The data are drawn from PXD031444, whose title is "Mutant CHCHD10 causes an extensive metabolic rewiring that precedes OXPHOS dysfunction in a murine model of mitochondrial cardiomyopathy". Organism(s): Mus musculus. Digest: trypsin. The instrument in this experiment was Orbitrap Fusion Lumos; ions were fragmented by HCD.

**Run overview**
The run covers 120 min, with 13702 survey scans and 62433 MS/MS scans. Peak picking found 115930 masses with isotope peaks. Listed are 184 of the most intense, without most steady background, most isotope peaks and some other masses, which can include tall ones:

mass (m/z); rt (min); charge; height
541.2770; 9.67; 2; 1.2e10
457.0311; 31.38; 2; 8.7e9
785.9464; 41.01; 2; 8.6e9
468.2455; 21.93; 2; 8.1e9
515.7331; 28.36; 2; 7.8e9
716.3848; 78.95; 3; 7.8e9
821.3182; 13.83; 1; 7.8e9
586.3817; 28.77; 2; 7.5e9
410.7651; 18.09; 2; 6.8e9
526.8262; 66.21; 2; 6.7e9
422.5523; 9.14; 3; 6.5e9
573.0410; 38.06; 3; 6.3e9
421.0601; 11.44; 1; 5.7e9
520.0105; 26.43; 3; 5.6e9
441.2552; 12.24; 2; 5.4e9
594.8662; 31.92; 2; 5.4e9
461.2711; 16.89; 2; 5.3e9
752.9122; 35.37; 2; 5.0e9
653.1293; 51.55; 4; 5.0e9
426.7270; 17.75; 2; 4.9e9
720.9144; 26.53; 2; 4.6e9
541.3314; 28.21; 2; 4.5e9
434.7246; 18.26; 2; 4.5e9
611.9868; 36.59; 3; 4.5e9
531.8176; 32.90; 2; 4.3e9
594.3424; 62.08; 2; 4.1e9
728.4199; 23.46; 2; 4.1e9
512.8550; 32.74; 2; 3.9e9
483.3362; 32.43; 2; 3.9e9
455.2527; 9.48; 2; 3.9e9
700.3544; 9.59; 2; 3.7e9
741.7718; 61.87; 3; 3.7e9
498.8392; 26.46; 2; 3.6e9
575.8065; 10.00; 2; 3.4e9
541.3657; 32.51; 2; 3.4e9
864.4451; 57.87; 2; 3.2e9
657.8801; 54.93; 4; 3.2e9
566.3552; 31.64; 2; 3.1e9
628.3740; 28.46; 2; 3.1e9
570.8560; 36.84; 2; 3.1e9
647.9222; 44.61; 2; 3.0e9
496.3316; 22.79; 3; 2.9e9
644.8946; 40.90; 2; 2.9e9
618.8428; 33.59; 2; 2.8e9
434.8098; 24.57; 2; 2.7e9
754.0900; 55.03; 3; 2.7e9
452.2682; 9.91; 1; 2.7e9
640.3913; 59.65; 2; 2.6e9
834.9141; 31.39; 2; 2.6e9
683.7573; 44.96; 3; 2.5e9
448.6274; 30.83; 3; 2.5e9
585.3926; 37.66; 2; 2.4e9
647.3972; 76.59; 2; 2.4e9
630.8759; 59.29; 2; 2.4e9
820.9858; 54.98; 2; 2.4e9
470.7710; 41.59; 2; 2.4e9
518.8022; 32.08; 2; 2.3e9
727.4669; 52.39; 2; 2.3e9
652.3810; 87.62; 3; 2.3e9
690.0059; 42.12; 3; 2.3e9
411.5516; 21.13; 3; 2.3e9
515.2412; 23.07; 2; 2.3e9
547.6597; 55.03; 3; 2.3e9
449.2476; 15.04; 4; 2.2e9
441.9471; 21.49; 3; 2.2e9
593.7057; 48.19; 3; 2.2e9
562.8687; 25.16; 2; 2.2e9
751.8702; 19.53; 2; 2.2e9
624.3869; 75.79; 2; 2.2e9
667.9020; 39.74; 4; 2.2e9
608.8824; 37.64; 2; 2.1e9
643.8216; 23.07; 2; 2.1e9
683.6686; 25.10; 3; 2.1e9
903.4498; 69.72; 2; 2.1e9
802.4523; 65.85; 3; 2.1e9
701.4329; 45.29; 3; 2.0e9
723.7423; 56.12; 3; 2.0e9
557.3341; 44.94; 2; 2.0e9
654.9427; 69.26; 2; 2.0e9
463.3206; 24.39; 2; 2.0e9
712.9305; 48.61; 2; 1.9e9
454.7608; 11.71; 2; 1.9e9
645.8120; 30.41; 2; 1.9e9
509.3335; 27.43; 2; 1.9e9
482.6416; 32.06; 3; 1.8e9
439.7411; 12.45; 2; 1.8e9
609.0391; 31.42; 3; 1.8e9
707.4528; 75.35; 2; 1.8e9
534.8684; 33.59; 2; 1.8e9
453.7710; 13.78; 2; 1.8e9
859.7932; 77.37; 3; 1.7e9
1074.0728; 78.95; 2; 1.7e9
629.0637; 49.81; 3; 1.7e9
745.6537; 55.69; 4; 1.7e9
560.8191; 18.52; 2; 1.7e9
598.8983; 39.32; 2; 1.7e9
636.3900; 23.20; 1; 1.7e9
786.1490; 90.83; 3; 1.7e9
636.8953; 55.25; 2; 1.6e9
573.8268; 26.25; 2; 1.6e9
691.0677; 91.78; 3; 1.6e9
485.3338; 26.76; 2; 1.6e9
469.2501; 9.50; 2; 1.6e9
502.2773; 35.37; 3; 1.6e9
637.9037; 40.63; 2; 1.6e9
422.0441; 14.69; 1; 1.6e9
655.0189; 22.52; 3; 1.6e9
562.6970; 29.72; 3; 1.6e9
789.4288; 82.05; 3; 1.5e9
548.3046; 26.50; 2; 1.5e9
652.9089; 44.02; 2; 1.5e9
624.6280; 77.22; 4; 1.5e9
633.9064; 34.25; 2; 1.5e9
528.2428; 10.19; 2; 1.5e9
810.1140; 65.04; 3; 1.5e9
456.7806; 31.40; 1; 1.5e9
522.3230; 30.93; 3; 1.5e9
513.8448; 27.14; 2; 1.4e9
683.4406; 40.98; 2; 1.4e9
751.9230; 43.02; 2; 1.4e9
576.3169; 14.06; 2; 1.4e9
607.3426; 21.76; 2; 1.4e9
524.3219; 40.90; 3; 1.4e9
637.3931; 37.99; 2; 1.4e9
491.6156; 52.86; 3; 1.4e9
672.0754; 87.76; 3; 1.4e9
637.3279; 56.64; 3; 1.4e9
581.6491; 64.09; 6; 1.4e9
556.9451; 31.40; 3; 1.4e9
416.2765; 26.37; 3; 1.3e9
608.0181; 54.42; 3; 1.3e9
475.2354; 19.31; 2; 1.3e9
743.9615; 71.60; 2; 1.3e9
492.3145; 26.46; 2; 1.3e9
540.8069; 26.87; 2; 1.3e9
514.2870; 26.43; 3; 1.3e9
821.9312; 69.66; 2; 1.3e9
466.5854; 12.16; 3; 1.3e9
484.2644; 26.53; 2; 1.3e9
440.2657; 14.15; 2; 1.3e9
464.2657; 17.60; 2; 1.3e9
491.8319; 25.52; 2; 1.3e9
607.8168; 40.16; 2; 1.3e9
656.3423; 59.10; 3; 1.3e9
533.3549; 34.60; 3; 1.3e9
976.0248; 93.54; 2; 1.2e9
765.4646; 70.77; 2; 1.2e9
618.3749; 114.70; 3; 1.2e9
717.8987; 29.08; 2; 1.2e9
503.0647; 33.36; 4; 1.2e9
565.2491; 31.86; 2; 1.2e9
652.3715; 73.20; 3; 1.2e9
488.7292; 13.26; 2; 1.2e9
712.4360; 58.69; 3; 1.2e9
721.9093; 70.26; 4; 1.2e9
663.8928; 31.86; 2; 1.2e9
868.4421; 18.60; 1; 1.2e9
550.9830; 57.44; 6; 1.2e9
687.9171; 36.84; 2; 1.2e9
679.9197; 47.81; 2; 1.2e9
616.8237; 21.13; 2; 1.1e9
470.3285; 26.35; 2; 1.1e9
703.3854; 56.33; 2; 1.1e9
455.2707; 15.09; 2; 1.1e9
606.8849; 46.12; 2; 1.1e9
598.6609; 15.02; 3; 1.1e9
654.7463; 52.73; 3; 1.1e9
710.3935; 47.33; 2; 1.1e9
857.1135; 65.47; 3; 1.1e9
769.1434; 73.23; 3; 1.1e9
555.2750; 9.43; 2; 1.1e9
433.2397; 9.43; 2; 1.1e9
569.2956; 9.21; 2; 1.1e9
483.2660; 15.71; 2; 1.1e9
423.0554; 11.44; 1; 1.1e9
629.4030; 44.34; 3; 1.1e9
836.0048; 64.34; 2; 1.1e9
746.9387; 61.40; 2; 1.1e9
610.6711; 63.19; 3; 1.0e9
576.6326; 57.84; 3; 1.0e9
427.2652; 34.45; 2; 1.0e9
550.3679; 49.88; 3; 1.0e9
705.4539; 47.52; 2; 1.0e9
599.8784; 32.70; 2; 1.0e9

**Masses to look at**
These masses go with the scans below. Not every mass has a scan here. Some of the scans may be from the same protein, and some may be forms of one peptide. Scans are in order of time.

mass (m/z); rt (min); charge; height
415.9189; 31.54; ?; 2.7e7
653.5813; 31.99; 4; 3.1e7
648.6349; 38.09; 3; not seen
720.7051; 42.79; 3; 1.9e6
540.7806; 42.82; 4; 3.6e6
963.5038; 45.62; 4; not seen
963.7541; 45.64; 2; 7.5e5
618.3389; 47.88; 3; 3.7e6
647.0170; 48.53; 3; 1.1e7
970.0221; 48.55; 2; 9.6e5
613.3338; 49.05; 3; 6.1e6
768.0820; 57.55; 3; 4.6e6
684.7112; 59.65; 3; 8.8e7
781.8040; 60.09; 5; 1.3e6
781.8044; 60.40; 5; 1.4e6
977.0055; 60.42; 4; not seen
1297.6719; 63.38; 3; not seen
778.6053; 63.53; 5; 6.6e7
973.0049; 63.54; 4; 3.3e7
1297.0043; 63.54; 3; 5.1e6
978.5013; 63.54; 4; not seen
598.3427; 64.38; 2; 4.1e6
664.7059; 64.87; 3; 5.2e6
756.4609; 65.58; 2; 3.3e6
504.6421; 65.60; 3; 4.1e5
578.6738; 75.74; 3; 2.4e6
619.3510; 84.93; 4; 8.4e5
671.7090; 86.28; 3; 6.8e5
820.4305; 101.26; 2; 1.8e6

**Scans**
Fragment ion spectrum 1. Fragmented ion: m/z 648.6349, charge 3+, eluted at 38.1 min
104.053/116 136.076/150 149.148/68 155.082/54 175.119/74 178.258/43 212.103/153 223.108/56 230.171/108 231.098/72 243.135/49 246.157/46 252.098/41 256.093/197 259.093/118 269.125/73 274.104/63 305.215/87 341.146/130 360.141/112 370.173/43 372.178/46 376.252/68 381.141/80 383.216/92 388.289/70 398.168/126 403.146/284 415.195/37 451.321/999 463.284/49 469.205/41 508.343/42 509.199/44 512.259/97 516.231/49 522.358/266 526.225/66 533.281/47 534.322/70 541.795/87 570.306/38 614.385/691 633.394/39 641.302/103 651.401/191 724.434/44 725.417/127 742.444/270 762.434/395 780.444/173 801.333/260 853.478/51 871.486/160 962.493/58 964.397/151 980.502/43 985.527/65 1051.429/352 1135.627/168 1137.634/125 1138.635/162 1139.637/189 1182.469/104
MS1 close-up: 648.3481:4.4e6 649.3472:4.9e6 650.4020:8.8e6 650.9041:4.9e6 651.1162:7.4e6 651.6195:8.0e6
Proposed peptide: [+304.2071]-ASADLMSYC[+57.0215]EEHAR (confidence 0.99)
Fragment assignments: {"104.053": "immonium M", "136.076": "immonium Y", "175.119": "y(1)", "246.157": "y(2)", "256.093": "SAD-18 internal", "274.104": "SAD internal", "305.215": "cleaved tag", "376.252": "b(1)", "383.216": "y(3)", "463.284": "b(2)", "512.259": "y(4)", "534.322": "b(3)", "641.302": "y(5)", "762.434": "b(5)", "801.333": "y(6)", "962.493": "b(7)-18", "964.397": "y(7)", "980.502": "b(7)", "1051.429": "y(8)", "1182.469": "y(9)"}

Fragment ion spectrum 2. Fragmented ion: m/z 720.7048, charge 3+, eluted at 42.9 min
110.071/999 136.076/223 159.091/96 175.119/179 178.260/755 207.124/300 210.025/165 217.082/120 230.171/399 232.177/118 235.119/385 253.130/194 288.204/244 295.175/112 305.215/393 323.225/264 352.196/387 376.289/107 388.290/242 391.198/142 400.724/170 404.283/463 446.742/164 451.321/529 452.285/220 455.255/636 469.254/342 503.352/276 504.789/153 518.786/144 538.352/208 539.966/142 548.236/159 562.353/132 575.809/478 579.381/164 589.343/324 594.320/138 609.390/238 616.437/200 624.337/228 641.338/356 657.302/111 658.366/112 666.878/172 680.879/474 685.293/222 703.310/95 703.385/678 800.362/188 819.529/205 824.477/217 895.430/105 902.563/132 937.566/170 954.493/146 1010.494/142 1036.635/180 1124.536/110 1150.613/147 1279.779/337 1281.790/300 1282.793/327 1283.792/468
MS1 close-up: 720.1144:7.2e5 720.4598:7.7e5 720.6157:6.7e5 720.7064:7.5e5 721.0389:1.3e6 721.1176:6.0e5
Proposed peptide: [+304.2071]-FHNPHVNPLPTGYEHP (confidence 0.99)
Fragment assignments: {"110.071": "immonium H", "136.076": "immonium Y", "235.119": "y(2)-18", "253.130": "y(2)", "295.175": "b(2)(2+)", "305.215": "cleaved tag", "352.196": "b(3)(2+)", "400.724": "b(4)(2+)", "452.285": "b(1)", "469.254": "b(5)(2+)", "518.786": "b(6)(2+)", "548.236": "PTGYE internal", "575.809": "b(7)(2+)", "589.343": "b(2)", "624.337": "b(8)(2+)", "658.366": "PHVNPL internal", "680.879": "b(9)(2+)", "685.293": "y(6)-18", "703.310": "y(6)", "703.385": "b(3)", "800.362": "y(7)", "895.430": "y(8)-18", "954.493": "b(14)(2+)", "1010.494": "y(9)", "1124.536": "y(10)", "1150.613": "b(7)"}

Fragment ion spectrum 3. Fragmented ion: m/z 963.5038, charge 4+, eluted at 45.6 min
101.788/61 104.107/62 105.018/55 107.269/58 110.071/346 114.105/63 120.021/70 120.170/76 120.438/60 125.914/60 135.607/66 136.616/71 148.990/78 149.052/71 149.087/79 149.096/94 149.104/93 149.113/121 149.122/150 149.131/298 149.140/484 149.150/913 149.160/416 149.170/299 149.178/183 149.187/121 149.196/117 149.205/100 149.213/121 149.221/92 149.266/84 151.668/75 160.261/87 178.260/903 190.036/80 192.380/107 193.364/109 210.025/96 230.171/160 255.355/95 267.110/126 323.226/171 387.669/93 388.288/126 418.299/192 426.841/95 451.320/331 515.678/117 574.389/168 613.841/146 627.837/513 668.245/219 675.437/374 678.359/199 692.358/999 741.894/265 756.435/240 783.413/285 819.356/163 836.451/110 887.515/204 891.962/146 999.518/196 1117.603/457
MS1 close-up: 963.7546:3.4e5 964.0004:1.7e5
Proposed peptide: [+304.2071]-IGVTPDTEHEVTAQAGDAQDGEESPEK[+304.2071]K[+304.2071] (confidence 0.90)
Fragment assignments: {"110.071": "immonium H", "418.299": "b(1)", "451.320": "y(1)", "574.389": "b(3)", "627.837": "b(9)(2+)", "675.437": "b(4)", "692.358": "b(10)(2+)", "741.894": "b(11)(2+)", "756.435": "y(8)(2+)", "783.413": "b(12)-18(2+)", "887.515": "b(6)", "891.962": "b(14)(2+)", "999.518": "y(13)(2+)", "1117.603": "b(8)"}

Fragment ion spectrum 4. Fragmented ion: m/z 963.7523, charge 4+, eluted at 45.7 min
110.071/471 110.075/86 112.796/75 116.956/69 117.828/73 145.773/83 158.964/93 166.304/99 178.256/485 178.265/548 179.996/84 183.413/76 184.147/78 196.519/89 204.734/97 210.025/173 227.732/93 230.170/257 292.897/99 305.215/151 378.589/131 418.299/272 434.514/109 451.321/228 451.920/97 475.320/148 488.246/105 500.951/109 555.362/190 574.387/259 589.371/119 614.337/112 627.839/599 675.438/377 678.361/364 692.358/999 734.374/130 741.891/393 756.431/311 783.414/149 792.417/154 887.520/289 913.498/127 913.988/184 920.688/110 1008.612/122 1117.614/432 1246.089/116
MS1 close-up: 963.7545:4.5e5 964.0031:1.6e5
Proposed peptide: [+304.2071]-IGVTPDTEHEVTAQAGDAQDGEESPEK[+304.2071]K[+304.2071] picked at isotope +1 (confidence 0.95)
Fragment assignments: {"110.071": "immonium H", "305.215": "cleaved tag", "418.299": "b(1)", "451.321": "y(1)", "475.320": "b(2)", "555.362": "y(4)(2+)", "574.387": "b(3)", "627.839": "b(9)(2+)", "675.438": "b(4)", "692.358": "b(10)(2+)", "741.891": "b(11)(2+)", "756.431": "y(8)(2+)", "783.414": "b(12)-18(2+)", "792.417": "b(12)(2+)", "887.520": "b(6)", "913.498": "y(11)(2+)", "1117.614": "b(8)"}

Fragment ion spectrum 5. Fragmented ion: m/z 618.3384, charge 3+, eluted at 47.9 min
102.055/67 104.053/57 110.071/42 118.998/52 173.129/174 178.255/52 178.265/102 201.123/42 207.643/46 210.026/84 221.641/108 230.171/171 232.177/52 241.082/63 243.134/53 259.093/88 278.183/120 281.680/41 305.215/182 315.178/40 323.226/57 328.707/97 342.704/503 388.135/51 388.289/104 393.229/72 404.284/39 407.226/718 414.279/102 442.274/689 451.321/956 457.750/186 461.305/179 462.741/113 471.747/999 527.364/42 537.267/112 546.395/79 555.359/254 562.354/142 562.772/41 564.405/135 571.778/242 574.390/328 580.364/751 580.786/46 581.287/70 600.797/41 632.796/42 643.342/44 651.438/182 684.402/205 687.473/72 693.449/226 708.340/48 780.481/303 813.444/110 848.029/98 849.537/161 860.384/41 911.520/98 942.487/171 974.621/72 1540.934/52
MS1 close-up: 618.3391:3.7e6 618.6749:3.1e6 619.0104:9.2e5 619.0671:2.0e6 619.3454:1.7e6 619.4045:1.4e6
Proposed peptide: [+304.2071]-HLEEEMSLEK[+304.2071] (confidence 0.99)
Fragment assignments: {"102.055": "immonium E", "104.053": "immonium M", "110.071": "immonium H", "173.129": "SL-28 internal", "201.123": "SL internal", "221.641": "b(1)(2+)", "241.082": "EE-18 internal", "243.134": "LE internal", "259.093": "EE internal", "278.183": "b(2)(2+)", "281.680": "y(2)-18(2+)", "305.215": "cleaved tag", "342.704": "b(3)(2+)", "388.135": "EEE internal", "407.226": "b(4)(2+)", "414.279": "a(1)", "442.274": "b(1)", "451.321": "y(1)", "462.741": "b(5)-18(2+)", "471.747": "b(5)(2+)", "527.364": "a(2)", "537.267": "b(6)(2+)", "555.359": "b(2)", "562.354": "y(2)-18", "571.778": "b(7)-18(2+)", "580.364": "y(2)", "580.786": "b(7)(2+)", "684.402": "b(3)", "693.449": "y(3)", "780.481": "y(4)", "813.444": "b(4)", "911.520": "y(5)", "942.487": "b(5)"}

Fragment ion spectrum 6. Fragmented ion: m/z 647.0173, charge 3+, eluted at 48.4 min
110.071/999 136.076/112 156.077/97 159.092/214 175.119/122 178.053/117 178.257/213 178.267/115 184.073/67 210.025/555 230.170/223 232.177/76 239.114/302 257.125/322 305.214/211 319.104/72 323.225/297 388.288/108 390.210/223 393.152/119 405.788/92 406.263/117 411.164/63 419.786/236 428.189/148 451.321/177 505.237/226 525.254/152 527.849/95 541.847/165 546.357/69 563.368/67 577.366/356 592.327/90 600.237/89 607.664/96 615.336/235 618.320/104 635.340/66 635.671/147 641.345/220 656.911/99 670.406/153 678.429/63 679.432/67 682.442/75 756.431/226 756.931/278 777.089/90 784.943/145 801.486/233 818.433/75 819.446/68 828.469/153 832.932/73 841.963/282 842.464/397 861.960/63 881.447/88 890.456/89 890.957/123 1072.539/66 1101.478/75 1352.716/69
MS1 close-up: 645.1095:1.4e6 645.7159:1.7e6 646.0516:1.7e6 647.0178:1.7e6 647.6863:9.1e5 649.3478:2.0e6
Proposed peptide: [+304.2071]-TK[+304.2071]PFAWGDGNHT (confidence 0.99)
Fragment assignments: {"110.071": "immonium H", "159.092": "immonium W", "239.114": "y(2)-18", "257.125": "y(2)", "305.214": "cleaved tag", "406.263": "b(1)", "411.164": "y(4)-17", "419.786": "b(2)(2+)", "428.189": "y(4)", "541.847": "b(4)(2+)", "577.366": "b(5)(2+)", "600.237": "y(6)", "641.345": "parent-17(3+)", "670.406": "b(6)(2+)", "756.431": "b(8)(2+)", "756.931": "b(8)(2+) M+1", "784.943": "b(9)(2+)", "841.963": "b(10)(2+)", "842.464": "b(10)(2+) M+1", "1101.478": "y(10)"}

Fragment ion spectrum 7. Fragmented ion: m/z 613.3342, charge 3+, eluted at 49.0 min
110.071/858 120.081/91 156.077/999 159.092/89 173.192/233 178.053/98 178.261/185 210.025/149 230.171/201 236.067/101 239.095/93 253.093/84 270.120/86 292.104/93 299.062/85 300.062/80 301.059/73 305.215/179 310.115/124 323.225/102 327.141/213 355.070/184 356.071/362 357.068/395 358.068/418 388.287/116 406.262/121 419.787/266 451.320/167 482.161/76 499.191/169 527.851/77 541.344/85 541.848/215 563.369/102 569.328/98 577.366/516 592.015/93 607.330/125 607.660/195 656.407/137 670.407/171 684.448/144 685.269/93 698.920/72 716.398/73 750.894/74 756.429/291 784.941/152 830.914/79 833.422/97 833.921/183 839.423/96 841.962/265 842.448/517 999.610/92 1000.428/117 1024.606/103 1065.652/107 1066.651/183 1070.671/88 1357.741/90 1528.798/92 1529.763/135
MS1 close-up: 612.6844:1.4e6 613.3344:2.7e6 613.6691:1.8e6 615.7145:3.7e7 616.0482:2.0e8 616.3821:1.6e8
Against scan 6, the neutral mass is about 101.05 Da lighter. Recurring here: scan 6's b(1), b(2)(2+), b(4)(2+), b(5)(2+), b(6)(2+), b(8)(2+), b(9)(2+) and b(10)(2+). Shifted by that mass: scan 6's y(2) to 156.077 (y(1) here), y(4) to 327.141 (y(3) here), y(6) to 499.191 (y(5) here), y(10) to 1000.428 (y(9) here).
Proposed peptide: [+304.2071]-TK[+304.2071]PFAWGDGNH (confidence 0.99)
Fragment assignments: {"110.071": "immonium H", "120.081": "immonium F", "156.077": "y(1)", "159.092": "immonium W", "253.093": "y(2)-17", "270.120": "y(2)", "305.215": "cleaved tag", "310.115": "y(3)-17", "327.141": "y(3)", "406.262": "b(1)", "419.787": "b(2)(2+)", "482.161": "y(5)-17", "499.191": "y(5)", "541.848": "b(4)(2+)", "577.366": "b(5)(2+)", "607.330": "parent-18(3+)", "607.660": "parent-17(3+)", "670.407": "b(6)(2+)", "685.269": "y(6)", "698.920": "b(7)(2+)", "756.429": "b(8)(2+)", "784.941": "b(9)(2+)", "841.962": "b(10)(2+)", "1000.428": "y(9)", "1065.652": "b(4)-17"}

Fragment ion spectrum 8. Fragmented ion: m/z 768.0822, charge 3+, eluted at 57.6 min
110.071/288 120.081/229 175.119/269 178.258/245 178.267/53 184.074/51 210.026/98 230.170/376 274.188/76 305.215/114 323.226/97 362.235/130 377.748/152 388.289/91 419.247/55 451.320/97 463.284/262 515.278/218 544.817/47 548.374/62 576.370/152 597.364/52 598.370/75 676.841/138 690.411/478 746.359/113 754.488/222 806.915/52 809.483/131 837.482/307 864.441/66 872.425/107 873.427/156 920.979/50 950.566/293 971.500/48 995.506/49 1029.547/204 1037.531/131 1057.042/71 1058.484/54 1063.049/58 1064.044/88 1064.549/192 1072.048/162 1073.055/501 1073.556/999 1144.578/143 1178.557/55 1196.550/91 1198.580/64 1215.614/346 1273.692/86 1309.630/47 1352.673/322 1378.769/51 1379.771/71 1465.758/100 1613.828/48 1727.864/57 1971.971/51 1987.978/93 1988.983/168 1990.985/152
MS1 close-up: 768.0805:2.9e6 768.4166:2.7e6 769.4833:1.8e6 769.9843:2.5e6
Proposed peptide: [+304.2071]-GTINFLHADC[+57.0215]DK[+304.2071]FR (confidence 0.99)
Fragment assignments: {"110.071": "immonium H", "120.081": "immonium F", "175.119": "y(1)", "305.215": "cleaved tag", "362.235": "b(1)", "377.748": "y(3)(2+)", "463.284": "b(2)", "515.278": "y(5)(2+)", "548.374": "a(3)", "576.370": "b(3)", "676.841": "y(8)(2+)", "690.411": "b(4)", "754.488": "y(3)", "806.915": "y(10)(2+)", "809.483": "a(5)", "837.482": "b(5)", "950.566": "b(6)", "1029.547": "y(5)", "1144.578": "y(6)", "1198.580": "y(7)-17", "1215.614": "y(7)", "1273.692": "b(9)", "1352.673": "y(8)", "1465.758": "y(9)"}

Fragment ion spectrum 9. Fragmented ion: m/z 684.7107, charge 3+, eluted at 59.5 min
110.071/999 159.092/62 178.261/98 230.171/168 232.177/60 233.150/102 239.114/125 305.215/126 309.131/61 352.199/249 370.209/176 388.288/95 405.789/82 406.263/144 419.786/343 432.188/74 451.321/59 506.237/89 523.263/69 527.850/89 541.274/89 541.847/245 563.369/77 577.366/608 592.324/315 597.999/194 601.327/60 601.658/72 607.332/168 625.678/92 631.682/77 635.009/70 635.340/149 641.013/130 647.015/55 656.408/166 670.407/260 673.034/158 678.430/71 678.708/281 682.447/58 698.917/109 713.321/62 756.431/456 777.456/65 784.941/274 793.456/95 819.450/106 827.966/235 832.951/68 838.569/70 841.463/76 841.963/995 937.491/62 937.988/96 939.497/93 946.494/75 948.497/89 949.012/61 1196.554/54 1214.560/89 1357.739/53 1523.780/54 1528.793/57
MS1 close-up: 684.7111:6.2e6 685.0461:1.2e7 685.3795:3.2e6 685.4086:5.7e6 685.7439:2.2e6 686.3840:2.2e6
Compared with scan 6, this peptide measures about 113.08 Da heavier. The peaks in common include that scan's b(1), b(2)(2+), b(4)(2+), b(5)(2+), b(6)(2+), b(8)(2+), b(9)(2+) and b(10)(2+). Moved by the same mass: that scan's y(2) to 370.209 (y(3) here), y(4) to 541.274 (y(5) here), y(6) to 713.321 (y(7) here), y(10) to 1214.560 (y(11) here).
Proposed peptide: [+304.2071]-TK[+304.2071]PFAWGDGNHTL (confidence 0.99)
Fragment assignments: {"110.071": "immonium H", "159.092": "immonium W", "233.150": "y(2)", "239.114": "HT internal", "305.215": "cleaved tag", "309.131": "GNH internal", "352.199": "y(3)-18", "370.209": "y(3)", "406.263": "b(1)", "419.786": "b(2)(2+)", "523.263": "y(5)-18", "541.274": "y(5)", "541.847": "b(4)(2+)", "577.366": "b(5)(2+)", "670.407": "b(6)(2+)", "678.708": "parent-18(3+)", "698.917": "b(7)(2+)", "713.321": "y(7)", "756.431": "b(8)(2+)", "784.941": "b(9)(2+)", "832.951": "b(10)-18(2+)", "838.569": "b(2)", "841.963": "b(10)(2+)", "1196.554": "y(11)-18", "1214.560": "y(11)"}

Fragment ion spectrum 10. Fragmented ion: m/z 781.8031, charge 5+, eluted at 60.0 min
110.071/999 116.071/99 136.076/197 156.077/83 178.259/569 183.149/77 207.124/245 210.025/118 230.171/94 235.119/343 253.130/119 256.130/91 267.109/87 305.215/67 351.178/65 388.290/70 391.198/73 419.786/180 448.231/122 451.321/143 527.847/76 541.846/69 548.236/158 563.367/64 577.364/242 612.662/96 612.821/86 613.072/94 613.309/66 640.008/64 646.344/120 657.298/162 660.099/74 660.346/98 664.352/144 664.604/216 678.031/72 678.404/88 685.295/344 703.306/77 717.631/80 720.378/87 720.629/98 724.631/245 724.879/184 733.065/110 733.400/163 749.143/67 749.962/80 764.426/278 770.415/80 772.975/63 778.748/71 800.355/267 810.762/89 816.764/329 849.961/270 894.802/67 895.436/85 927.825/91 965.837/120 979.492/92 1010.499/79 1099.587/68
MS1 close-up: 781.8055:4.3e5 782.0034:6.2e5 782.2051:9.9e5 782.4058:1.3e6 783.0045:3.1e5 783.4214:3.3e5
Against scan 2, the neutral mass is about 1744.89 Da heavier. Recurring here: scan 2's y(2), y(6), y(7) and y(9).
Proposed peptide: [+304.2071]-TK[+304.2071]PFAW[+15.9949]GDGNHTLFHNPHVNPLPTGYEHP (confidence 0.85)
Fragment assignments: {"110.071": "immonium H", "116.071": "y(1)", "136.076": "immonium Y", "235.119": "y(2)-18", "253.130": "y(2)", "256.130": "PTG internal", "267.109": "EH internal", "305.215": "cleaved tag", "351.178": "HVN internal", "419.786": "b(2)(2+)", "448.231": "NPHV internal", "541.846": "b(4)(2+)", "548.236": "PTGYE internal", "577.364": "b(5)(2+)", "612.662": "b(11)(3+)", "646.344": "b(12)(3+)", "678.404": "b(6)(2+)", "685.295": "y(6)-18", "703.306": "y(6)", "733.065": "b(14)(3+)", "733.400": "b(14)(3+) M+1", "764.426": "b(8)(2+)", "778.748": "b(15)(3+)", "800.355": "y(7)", "816.764": "b(16)(3+)", "849.961": "b(10)(2+)", "894.802": "b(18)(3+)", "895.436": "y(8)-18", "927.825": "b(19)(3+)", "965.837": "b(20)(3+)", "1010.499": "y(9)"}

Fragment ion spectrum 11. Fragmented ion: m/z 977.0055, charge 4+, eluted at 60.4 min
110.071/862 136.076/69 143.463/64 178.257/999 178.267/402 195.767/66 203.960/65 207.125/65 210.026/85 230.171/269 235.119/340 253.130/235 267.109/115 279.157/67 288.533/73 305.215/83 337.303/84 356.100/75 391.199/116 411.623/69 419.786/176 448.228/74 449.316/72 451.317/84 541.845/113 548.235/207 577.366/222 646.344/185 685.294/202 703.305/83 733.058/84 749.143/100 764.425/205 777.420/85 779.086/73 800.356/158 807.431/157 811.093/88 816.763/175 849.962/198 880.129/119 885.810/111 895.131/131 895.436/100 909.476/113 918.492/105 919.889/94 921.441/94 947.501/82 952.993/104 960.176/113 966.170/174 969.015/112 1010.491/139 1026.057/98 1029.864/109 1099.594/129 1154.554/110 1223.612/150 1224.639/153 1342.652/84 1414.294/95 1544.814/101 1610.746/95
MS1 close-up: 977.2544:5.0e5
Same neutral mass as scan 10, in a different charge state and at about the same time. Recurring here: scan 10's b(10)(2+), b(12)(3+), b(14)(3+), b(16)(3+), y(2), y(6), y(7) and y(9).
Proposed peptide: [+304.2071]-TK[+304.2071]PFAW[+15.9949]GDGNHTLFHNPHVNPLPTGYEHP (confidence 0.70)
Fragment assignments: {"110.071": "immonium H", "136.076": "immonium Y", "235.119": "y(2)-18", "253.130": "y(2)", "267.109": "EH internal", "305.215": "cleaved tag", "419.786": "b(2)(2+)", "448.228": "NPHV internal", "541.845": "b(4)(2+)", "548.235": "PTGYE internal", "577.366": "b(5)(2+)", "646.344": "b(12)(3+)", "685.294": "y(6)-18", "703.305": "y(6)", "733.058": "b(14)(3+)", "764.425": "b(8)(2+)", "800.356": "y(7)", "816.763": "b(16)(3+)", "849.962": "b(10)(2+)", "895.436": "y(8)-18", "909.476": "b(11)-18(2+)", "918.492": "b(11)(2+)", "969.015": "b(12)(2+)", "1010.491": "y(9)", "1223.612": "y(11)", "1224.639": "b(16)(2+)", "1342.652": "y(12)-18", "1544.814": "b(22)-17(2+)"}

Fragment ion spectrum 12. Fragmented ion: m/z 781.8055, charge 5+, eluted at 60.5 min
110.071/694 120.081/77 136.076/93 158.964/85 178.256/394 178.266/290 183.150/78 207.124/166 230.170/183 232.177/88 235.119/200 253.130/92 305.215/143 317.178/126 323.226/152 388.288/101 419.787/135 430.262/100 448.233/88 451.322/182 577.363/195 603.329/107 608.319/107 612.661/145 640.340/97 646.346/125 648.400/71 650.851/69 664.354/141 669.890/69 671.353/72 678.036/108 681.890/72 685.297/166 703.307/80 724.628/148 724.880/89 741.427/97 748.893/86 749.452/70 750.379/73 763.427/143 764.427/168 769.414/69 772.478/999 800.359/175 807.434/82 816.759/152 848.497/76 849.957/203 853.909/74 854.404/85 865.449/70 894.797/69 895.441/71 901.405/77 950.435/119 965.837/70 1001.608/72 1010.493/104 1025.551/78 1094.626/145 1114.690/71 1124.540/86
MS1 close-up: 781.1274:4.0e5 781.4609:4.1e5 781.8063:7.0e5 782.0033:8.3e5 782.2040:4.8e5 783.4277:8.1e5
The same precursor as scan 10. Shared peaks include that scan's b(12)(3+), b(16)(3+), b(18)(3+), b(20)(3+), y(2), y(6), y(7) and y(9).
Proposed peptide: [+304.2071]-TK[+304.2071]PFAW[+15.9949]GDGNHTLFHNPHVNPLPTGYEHP (confidence 0.70)
Fragment assignments: {"110.071": "immonium H", "120.081": "immonium F", "136.076": "immonium Y", "235.119": "y(2)-18", "253.130": "y(2)", "305.215": "cleaved tag", "419.787": "b(2)(2+)", "448.233": "NPHV internal", "577.363": "b(5)(2+)", "612.661": "b(11)(3+)", "646.346": "b(12)(3+)", "669.890": "b(6)-17(2+)", "685.297": "y(6)-18", "703.307": "y(6)", "764.427": "b(8)(2+)", "800.359": "y(7)", "816.759": "b(16)(3+)", "849.957": "b(10)(2+)", "894.797": "b(18)(3+)", "895.441": "y(8)-18", "965.837": "b(20)(3+)", "1010.493": "y(9)", "1025.551": "b(13)(2+)", "1124.540": "y(10)"}

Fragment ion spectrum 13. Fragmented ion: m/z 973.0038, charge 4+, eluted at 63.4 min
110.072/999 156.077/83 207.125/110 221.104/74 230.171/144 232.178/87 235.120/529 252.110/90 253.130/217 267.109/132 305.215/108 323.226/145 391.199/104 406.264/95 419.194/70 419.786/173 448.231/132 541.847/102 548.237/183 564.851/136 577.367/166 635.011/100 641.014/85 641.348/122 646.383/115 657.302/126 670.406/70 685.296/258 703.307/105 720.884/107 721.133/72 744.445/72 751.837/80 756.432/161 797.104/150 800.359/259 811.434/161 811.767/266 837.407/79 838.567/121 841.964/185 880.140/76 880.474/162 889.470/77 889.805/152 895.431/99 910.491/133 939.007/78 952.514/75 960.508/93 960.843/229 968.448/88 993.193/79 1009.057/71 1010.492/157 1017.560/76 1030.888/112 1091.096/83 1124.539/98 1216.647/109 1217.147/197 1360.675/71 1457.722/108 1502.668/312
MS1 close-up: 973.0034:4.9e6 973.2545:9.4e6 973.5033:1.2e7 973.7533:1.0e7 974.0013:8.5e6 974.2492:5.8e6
Compared with scan 10, this peptide measures about 15.99 Da lighter. Recurring here: scan 10's b(2)(2+), b(4)(2+), b(5)(2+), y(2), y(6), y(7) and y(9). Shifted by that mass, divided by the ion's charge: that scan's b(6)(2+) to 670.406, b(8)(2+) to 756.432, b(10)(2+) to 841.964, b(12)(3+) to 641.014, b(16)(3+) to 811.434.
Proposed peptide: [+304.2071]-TK[+304.2071]PFAWGDGNHTLFHNPHVNPLPTGYEHP (confidence 0.99)
Fragment assignments: {"110.072": "immonium H", "235.120": "y(2)-18", "252.110": "NH internal", "253.130": "y(2)", "267.109": "EH internal", "305.215": "cleaved tag", "406.264": "b(1)", "419.194": "PTGY internal", "419.786": "b(2)(2+)", "448.231": "NPHV internal", "541.847": "b(4)(2+)", "548.237": "PTGYE internal", "577.367": "b(5)(2+)", "641.014": "b(12)(3+)", "641.348": "b(12)(3+) M+1", "670.406": "b(6)(2+)", "685.296": "y(6)-18", "703.307": "y(6)", "756.432": "b(8)(2+)", "800.359": "y(7)", "811.434": "b(16)(3+)", "811.767": "b(16)(3+) M+1", "838.567": "b(2)", "841.964": "b(10)(2+)", "889.470": "b(18)(3+)", "889.805": "b(18)(3+) M+1", "895.431": "y(8)-18", "910.491": "b(11)(2+)", "960.508": "b(20)(3+)", "960.843": "b(20)(3+) M+1", "1010.492": "y(9)", "1017.560": "b(13)(2+)", "1091.096": "b(14)(2+)", "1124.539": "y(10)", "1216.647": "b(16)(2+)", "1217.147": "b(16)(2+) M+1", "1360.675": "y(12)", "1457.722": "y(13)"}

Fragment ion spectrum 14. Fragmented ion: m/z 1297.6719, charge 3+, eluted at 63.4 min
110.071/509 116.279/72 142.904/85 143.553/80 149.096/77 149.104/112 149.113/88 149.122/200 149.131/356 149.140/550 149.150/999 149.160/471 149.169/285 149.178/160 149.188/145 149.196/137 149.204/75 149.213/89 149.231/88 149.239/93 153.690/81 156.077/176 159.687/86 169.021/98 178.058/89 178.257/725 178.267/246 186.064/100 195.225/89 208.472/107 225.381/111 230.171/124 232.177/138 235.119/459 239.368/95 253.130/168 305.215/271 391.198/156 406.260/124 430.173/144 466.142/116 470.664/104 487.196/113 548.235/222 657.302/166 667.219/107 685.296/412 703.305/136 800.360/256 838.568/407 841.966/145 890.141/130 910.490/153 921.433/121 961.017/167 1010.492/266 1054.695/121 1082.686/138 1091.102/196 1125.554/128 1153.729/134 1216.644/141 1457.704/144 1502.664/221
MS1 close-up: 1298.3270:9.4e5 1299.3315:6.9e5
Proposed peptide: [+304.2071]-TK[+304.2071]PFAWGDGNHTLFHNPHVNPLPTGYEHP picked at isotope +2 (confidence 0.90)
Fragment assignments: {"110.071": "immonium H", "235.119": "y(2)-18", "253.130": "y(2)", "305.215": "cleaved tag", "406.260": "b(1)", "430.173": "YEH internal", "487.196": "GYEH internal", "548.235": "PTGYE internal", "685.296": "y(6)-18", "703.305": "y(6)", "800.360": "y(7)", "838.568": "b(2)", "841.966": "b(10)(2+)", "910.490": "b(11)(2+)", "961.017": "b(12)(2+)", "1010.492": "y(9)", "1054.695": "a(4)", "1082.686": "b(4)", "1091.102": "b(14)(2+)", "1153.729": "b(5)", "1216.644": "b(16)(2+)", "1457.704": "y(13)"}

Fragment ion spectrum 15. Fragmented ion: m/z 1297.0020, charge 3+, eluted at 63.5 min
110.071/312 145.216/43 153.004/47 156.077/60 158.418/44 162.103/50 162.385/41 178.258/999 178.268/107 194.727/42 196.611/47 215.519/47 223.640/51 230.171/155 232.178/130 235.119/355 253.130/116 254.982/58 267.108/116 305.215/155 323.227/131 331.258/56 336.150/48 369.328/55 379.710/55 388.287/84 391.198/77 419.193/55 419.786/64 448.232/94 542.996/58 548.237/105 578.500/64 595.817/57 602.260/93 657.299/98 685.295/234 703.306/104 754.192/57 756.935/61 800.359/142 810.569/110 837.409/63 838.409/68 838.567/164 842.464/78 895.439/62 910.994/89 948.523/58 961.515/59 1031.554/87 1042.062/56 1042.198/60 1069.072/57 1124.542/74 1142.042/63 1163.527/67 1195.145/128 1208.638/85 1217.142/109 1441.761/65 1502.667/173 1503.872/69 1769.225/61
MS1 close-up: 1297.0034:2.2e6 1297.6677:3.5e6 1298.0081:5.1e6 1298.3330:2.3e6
The same neutral mass as scan 13, at another charge and at about the same time. Recurring here: that scan's b(2), b(2)(2+), y(2), y(6), y(7) and y(10).
Proposed peptide: [+304.2071]-TK[+304.2071]PFAWGDGNHTLFHNPHVNPLPTGYEHP (confidence 0.60)
Fragment assignments: {"110.071": "immonium H", "235.119": "y(2)-18", "253.130": "y(2)", "305.215": "cleaved tag", "419.193": "PTGY internal", "419.786": "b(2)(2+)", "448.232": "NPHV internal", "548.237": "PTGYE internal", "602.260": "y(5)", "685.295": "y(6)-18", "703.306": "y(6)", "800.359": "y(7)", "810.569": "a(2)", "838.567": "b(2)", "895.439": "y(8)-18", "1124.542": "y(10)"}

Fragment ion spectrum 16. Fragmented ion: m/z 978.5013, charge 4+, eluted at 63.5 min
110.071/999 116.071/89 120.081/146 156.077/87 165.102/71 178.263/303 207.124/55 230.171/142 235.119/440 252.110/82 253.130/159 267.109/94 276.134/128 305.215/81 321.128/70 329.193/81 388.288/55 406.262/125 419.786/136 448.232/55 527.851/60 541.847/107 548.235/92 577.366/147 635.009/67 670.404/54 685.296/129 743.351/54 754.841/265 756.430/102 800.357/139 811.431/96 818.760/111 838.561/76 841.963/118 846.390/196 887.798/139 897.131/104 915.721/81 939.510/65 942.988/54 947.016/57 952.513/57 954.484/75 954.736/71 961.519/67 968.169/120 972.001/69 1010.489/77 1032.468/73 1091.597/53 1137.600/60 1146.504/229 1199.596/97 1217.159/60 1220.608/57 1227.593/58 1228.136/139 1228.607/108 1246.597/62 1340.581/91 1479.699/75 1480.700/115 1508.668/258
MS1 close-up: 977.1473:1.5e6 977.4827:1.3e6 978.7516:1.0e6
Proposed peptide: no confident match

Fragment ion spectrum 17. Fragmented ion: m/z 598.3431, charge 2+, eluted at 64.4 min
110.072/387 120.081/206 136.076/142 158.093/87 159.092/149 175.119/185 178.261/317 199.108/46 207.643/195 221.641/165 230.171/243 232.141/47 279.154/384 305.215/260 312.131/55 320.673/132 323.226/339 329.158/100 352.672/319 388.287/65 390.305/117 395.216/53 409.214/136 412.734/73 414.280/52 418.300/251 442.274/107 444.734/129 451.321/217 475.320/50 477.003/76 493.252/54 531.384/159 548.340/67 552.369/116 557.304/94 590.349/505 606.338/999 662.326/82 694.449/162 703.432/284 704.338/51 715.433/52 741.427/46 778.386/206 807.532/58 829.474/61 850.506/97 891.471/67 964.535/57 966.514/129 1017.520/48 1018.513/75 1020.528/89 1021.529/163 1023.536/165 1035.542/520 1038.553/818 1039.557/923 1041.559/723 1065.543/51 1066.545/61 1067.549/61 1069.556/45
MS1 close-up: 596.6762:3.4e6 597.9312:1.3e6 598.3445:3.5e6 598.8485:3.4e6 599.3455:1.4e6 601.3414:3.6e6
Proposed peptide: [+304.2071]-IGDLFNGR (confidence 0.99)
Fragment assignments: {"120.081": "immonium F", "158.093": "y(1)-17", "175.119": "y(1)", "232.141": "y(2)", "305.215": "cleaved tag", "329.158": "y(3)-17", "352.672": "y(6)-17(2+)", "390.305": "a(1)", "418.300": "b(1)", "475.320": "b(2)", "493.252": "y(4)", "590.349": "b(3)", "606.338": "y(5)", "703.432": "b(4)", "704.338": "y(6)-17", "778.386": "y(7)", "850.506": "b(5)", "964.535": "b(6)"}

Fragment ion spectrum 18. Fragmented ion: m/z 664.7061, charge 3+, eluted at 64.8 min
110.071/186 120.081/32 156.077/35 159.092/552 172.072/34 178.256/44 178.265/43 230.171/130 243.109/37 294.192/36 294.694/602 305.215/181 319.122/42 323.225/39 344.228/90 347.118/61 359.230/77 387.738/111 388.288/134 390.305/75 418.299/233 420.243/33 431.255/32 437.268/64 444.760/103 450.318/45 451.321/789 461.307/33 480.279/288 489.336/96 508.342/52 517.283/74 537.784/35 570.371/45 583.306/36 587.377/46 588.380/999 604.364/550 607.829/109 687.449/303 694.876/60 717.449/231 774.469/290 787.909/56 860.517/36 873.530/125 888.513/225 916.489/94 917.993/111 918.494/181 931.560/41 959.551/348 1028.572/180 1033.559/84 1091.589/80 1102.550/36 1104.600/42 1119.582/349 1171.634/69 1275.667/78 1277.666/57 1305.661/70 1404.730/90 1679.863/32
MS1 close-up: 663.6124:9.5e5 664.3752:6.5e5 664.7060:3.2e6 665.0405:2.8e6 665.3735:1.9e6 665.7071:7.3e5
Proposed peptide: [+304.2071]-IADLGNAC[+57.0215]WVHK[+304.2071] (confidence 0.99)
Fragment assignments: {"110.071": "immonium H", "159.092": "immonium W", "172.072": "GN internal", "243.109": "GNA internal", "294.694": "y(2)(2+)", "305.215": "cleaved tag", "319.122": "C[+57.0215]W-28 internal", "344.228": "y(3)(2+)", "347.118": "C[+57.0215]W internal", "390.305": "a(1)", "418.299": "b(1)", "437.268": "y(4)(2+)", "451.321": "y(1)", "489.336": "b(2)", "517.283": "y(5)(2+)", "570.371": "y(2)-18", "588.380": "y(2)", "604.364": "b(3)", "687.449": "y(3)", "694.876": "y(9)(2+)", "717.449": "b(4)", "774.469": "b(5)", "787.909": "y(11)(2+)", "860.517": "a(6)", "873.530": "y(4)", "888.513": "b(6)", "931.560": "a(7)", "959.551": "b(7)", "1033.559": "y(5)", "1091.589": "a(8)", "1102.550": "b(8)-17", "1104.600": "y(6)", "1119.582": "b(8)", "1275.667": "y(8)", "1277.666": "a(9)", "1305.661": "b(9)", "1404.730": "b(10)"}

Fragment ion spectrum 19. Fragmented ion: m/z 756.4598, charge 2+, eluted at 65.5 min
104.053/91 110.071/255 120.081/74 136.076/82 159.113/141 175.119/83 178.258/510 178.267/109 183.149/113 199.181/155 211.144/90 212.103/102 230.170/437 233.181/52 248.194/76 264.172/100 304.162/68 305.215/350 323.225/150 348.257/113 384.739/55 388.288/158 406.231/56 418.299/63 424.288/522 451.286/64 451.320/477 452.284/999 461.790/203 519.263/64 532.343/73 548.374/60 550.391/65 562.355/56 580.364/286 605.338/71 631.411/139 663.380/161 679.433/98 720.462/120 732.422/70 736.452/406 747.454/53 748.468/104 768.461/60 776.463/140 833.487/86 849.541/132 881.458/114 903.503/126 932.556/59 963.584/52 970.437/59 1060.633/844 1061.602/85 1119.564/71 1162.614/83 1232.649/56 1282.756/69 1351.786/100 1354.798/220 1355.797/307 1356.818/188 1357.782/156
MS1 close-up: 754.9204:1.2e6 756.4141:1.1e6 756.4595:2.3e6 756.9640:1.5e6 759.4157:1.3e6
Proposed peptide: [+304.2071]-FPNIGVEK[+304.2071] (confidence 0.99)
Fragment assignments: {"120.081": "immonium F", "212.103": "PN internal", "305.215": "cleaved tag", "424.288": "a(1)", "451.320": "y(1)", "452.284": "b(1)", "562.355": "y(2)-18", "580.364": "y(2)", "663.380": "b(3)", "679.433": "y(3)", "736.452": "y(4)", "747.454": "parent-18(2+)", "748.468": "a(4)", "776.463": "b(4)", "833.487": "b(5)", "849.541": "y(5)", "932.556": "b(6)", "963.584": "y(6)", "1060.633": "y(7)", "1061.602": "b(7)"}

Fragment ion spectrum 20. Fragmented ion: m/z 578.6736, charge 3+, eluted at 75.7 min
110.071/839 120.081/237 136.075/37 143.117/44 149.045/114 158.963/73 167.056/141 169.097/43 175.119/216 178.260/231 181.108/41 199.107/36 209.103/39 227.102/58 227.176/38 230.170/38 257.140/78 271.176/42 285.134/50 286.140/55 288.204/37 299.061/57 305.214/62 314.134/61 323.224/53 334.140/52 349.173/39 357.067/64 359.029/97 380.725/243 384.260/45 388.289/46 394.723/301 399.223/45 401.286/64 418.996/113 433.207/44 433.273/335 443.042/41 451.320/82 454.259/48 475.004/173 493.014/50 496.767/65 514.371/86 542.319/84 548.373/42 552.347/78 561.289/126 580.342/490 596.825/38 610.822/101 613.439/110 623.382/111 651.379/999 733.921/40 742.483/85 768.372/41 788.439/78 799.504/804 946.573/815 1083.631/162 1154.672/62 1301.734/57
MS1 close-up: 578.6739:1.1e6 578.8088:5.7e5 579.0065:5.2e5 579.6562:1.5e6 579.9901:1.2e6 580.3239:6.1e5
Proposed peptide: [+304.2071]-QFAHFGEVILIR (confidence 0.99)
Fragment assignments: {"110.071": "immonium H", "120.081": "immonium F", "175.119": "y(1)", "181.108": "AH-28 internal", "209.103": "AH internal", "227.176": "IL internal", "257.140": "HF-28 internal", "271.176": "y(2)-17", "285.134": "HF internal", "286.140": "GEV internal", "288.204": "y(2)", "305.214": "cleaved tag", "334.140": "FGE internal", "384.260": "y(3)-17", "394.723": "b(4)(2+)", "399.223": "GEVI internal", "401.286": "y(3)", "433.207": "FGEV internal", "433.273": "b(1)", "496.767": "b(6)(2+)", "514.371": "y(4)", "542.319": "y(9)(2+)", "552.347": "a(2)", "561.289": "b(7)(2+)", "580.342": "b(2)", "610.822": "b(8)(2+)", "613.439": "y(5)", "623.382": "a(3)", "651.379": "b(3)", "742.483": "y(6)", "788.439": "b(4)", "799.504": "y(7)", "946.573": "y(8)", "1083.631": "y(9)", "1154.672": "y(10)", "1301.734": "y(11)"}

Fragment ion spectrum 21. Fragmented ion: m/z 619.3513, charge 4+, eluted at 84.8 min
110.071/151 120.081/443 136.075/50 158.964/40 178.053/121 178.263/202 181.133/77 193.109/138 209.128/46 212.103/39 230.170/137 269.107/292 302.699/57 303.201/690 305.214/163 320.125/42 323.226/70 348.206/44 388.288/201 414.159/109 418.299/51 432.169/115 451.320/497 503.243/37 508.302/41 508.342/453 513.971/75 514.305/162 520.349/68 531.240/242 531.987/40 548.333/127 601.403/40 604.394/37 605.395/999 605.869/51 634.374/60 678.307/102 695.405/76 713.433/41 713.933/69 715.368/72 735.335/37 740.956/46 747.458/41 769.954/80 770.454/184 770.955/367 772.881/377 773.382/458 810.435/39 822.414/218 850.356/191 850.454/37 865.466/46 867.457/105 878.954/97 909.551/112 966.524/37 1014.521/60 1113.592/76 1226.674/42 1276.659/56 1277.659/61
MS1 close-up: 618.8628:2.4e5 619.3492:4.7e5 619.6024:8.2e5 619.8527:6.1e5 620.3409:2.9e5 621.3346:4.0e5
Proposed peptide: HMYVFGDFK[+304.2071]DVLIPGK[+304.2071] (confidence 0.99)
Fragment assignments: {"110.071": "immonium H", "120.081": "immonium F", "136.075": "immonium Y", "269.107": "b(2)", "303.201": "y(3)(2+)", "305.214": "cleaved tag", "320.125": "FGD internal", "414.159": "b(3)-18", "432.169": "b(3)", "451.320": "y(1)", "503.243": "a(4)", "508.342": "y(2)", "531.240": "b(4)", "548.333": "K[+304.2071]D internal", "605.395": "y(3)", "678.307": "b(5)", "695.405": "DFK[+304.2071] internal", "715.368": "b(9)(2+)", "735.335": "b(6)", "772.881": "b(10)(2+)", "773.382": "b(10)(2+) M+1", "810.435": "DFK[+304.2071]D internal", "822.414": "b(11)(2+)", "850.356": "b(7)", "878.954": "b(12)(2+)"}

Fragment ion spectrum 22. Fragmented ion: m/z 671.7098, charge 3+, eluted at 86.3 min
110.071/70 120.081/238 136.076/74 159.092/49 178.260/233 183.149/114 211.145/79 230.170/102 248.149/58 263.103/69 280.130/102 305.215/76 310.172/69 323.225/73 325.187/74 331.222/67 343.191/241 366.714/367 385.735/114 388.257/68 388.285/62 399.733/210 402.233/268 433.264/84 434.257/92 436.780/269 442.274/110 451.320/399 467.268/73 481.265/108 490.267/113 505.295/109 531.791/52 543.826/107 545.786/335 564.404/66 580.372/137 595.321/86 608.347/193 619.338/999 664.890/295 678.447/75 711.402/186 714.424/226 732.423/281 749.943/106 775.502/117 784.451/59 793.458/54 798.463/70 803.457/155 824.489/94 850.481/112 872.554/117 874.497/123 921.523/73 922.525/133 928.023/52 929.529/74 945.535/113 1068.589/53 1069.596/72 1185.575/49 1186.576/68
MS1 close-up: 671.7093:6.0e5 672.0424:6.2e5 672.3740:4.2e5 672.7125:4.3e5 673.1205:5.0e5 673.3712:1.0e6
Proposed peptide: [+304.2071]-HWGLYEVLMEK[+304.2071] (confidence 0.99)
Fragment assignments: {"110.071": "immonium H", "136.076": "immonium Y", "159.092": "immonium W", "305.215": "cleaved tag", "343.191": "b(3)(2+)", "399.733": "b(4)(2+)", "442.274": "b(1)", "451.320": "y(1)", "481.265": "b(5)(2+)", "545.786": "b(6)(2+)", "595.321": "b(7)(2+)", "711.402": "y(3)", "798.463": "b(4)", "824.489": "y(4)"}

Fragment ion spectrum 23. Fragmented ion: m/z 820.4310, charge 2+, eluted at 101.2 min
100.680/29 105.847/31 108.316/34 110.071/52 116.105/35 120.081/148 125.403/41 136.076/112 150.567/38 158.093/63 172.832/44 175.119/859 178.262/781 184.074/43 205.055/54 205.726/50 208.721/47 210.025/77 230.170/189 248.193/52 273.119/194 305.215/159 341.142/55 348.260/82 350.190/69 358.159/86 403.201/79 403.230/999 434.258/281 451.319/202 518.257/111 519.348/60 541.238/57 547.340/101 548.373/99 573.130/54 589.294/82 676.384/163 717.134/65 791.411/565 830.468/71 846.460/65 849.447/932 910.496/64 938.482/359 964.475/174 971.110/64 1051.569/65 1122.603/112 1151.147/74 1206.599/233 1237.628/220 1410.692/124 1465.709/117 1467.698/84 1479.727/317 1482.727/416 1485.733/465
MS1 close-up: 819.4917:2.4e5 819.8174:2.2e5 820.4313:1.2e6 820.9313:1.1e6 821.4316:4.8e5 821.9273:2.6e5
Proposed peptide: [+304.2071]-ELEDFIADLDR (confidence 0.99)
Fragment assignments: {"120.081": "immonium F", "158.093": "y(1)-17", "175.119": "y(1)", "273.119": "y(2)-17", "305.215": "cleaved tag", "358.159": "LED internal", "403.230": "y(3)", "434.258": "b(1)", "518.257": "y(4)", "519.348": "a(2)", "547.340": "b(2)", "589.294": "y(5)", "676.384": "b(3)", "791.411": "b(4)", "849.447": "y(7)", "938.482": "b(5)", "964.475": "y(8)", "1051.569": "b(6)", "1122.603": "b(7)", "1206.599": "y(10)", "1237.628": "b(8)"}

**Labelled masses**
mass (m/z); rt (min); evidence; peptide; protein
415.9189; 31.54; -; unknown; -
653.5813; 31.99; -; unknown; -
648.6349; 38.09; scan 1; [+304.2071]-ASADLMSYC[+57.0215]EEHAR; Gng12
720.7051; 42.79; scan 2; [+304.2071]-FHNPHVNPLPTGYEHP; Cox6a2
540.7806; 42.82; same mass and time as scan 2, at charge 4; [+304.2071]-FHNPHVNPLPTGYEHP; Cox6a2
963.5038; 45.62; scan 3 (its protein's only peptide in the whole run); [+304.2071]-IGVTPDTEHEVTAQAGDAQDGEESPEK[+304.2071]K[+304.2071]; Adprhl1 (rests on one peptide)
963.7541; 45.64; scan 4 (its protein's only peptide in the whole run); [+304.2071]-IGVTPDTEHEVTAQAGDAQDGEESPEK[+304.2071]K[+304.2071] picked at isotope +1; Adprhl1 (rests on one peptide)
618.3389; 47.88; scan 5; [+304.2071]-HLEEEMSLEK[+304.2071]; Synj1
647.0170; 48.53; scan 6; [+304.2071]-TK[+304.2071]PFAWGDGNHT; Cox6a2
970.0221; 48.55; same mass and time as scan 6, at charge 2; [+304.2071]-TK[+304.2071]PFAWGDGNHT; Cox6a2
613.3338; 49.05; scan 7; [+304.2071]-TK[+304.2071]PFAWGDGNH; Cox6a2
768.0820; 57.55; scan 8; [+304.2071]-GTINFLHADC[+57.0215]DK[+304.2071]FR; Erp44
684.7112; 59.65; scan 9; [+304.2071]-TK[+304.2071]PFAWGDGNHTL; Cox6a2
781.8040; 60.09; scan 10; [+304.2071]-TK[+304.2071]PFAW[+15.9949]GDGNHTLFHNPHVNPLPTGYEHP; Cox6a2
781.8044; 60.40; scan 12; [+304.2071]-TK[+304.2071]PFAW[+15.9949]GDGNHTLFHNPHVNPLPTGYEHP (uncertain); Cox6a2, if the peptide is right
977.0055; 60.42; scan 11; [+304.2071]-TK[+304.2071]PFAW[+15.9949]GDGNHTLFHNPHVNPLPTGYEHP (uncertain); Cox6a2, if the peptide is right
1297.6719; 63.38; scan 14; [+304.2071]-TK[+304.2071]PFAWGDGNHTLFHNPHVNPLPTGYEHP picked at isotope +2; Cox6a2
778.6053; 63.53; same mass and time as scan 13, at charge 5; [+304.2071]-TK[+304.2071]PFAWGDGNHTLFHNPHVNPLPTGYEHP; Cox6a2
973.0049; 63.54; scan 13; [+304.2071]-TK[+304.2071]PFAWGDGNHTLFHNPHVNPLPTGYEHP; Cox6a2
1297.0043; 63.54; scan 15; [+304.2071]-TK[+304.2071]PFAWGDGNHTLFHNPHVNPLPTGYEHP (uncertain); Cox6a2, if the peptide is right
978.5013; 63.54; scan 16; unknown; -
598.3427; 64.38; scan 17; [+304.2071]-IGDLFNGR; Srpk3 (or a close relative)
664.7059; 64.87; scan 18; [+304.2071]-IADLGNAC[+57.0215]WVHK[+304.2071]; Srpk3 (or a close relative)
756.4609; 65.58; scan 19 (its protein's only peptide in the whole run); [+304.2071]-FPNIGVEK[+304.2071]; Adam10 (rests on one peptide)
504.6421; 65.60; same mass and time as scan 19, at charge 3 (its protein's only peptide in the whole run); [+304.2071]-FPNIGVEK[+304.2071]; Adam10 (rests on one peptide)
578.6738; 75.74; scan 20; [+304.2071]-QFAHFGEVILIR; Synj1
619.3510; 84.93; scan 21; HMYVFGDFK[+304.2071]DVLIPGK[+304.2071]; Erp44
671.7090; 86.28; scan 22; [+304.2071]-HWGLYEVLMEK[+304.2071]; Srpk3
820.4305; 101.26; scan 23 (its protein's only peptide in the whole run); [+304.2071]-ELEDFIADLDR; Rgcc (rests on one peptide)

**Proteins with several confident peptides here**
- Scans 2, 6, 7, 9, 10, 13 and 14: 5 peptides of Cytochrome c oxidase subunit 6A2, mitochondrial (Cox6a2, P43023). These scans cover residues 69-97 of its 97 residues. Scans 11, 12 and 15 may belong here too.
- Scans 5 and 20: 2 peptides of Synaptojanin-1 (Synj1, Q8CHC4). These scans cover residues 921-932 and 976-985 of its 1574 residues.
- Scans 8 and 21: 2 peptides of Endoplasmic reticulum resident protein 44 (Erp44, Q9D1Q6). These scans cover residues 292-305 and 328-343 of its 406 residues.
- Scans 17, 18 and 22: 3 peptides of SRSF protein kinase 3 (Srpk3, Q9Z0G2). These scans cover residues 70-77, 405-416 and 515-525 of its 565 residues. 2 of the peptides could also come from a close relative.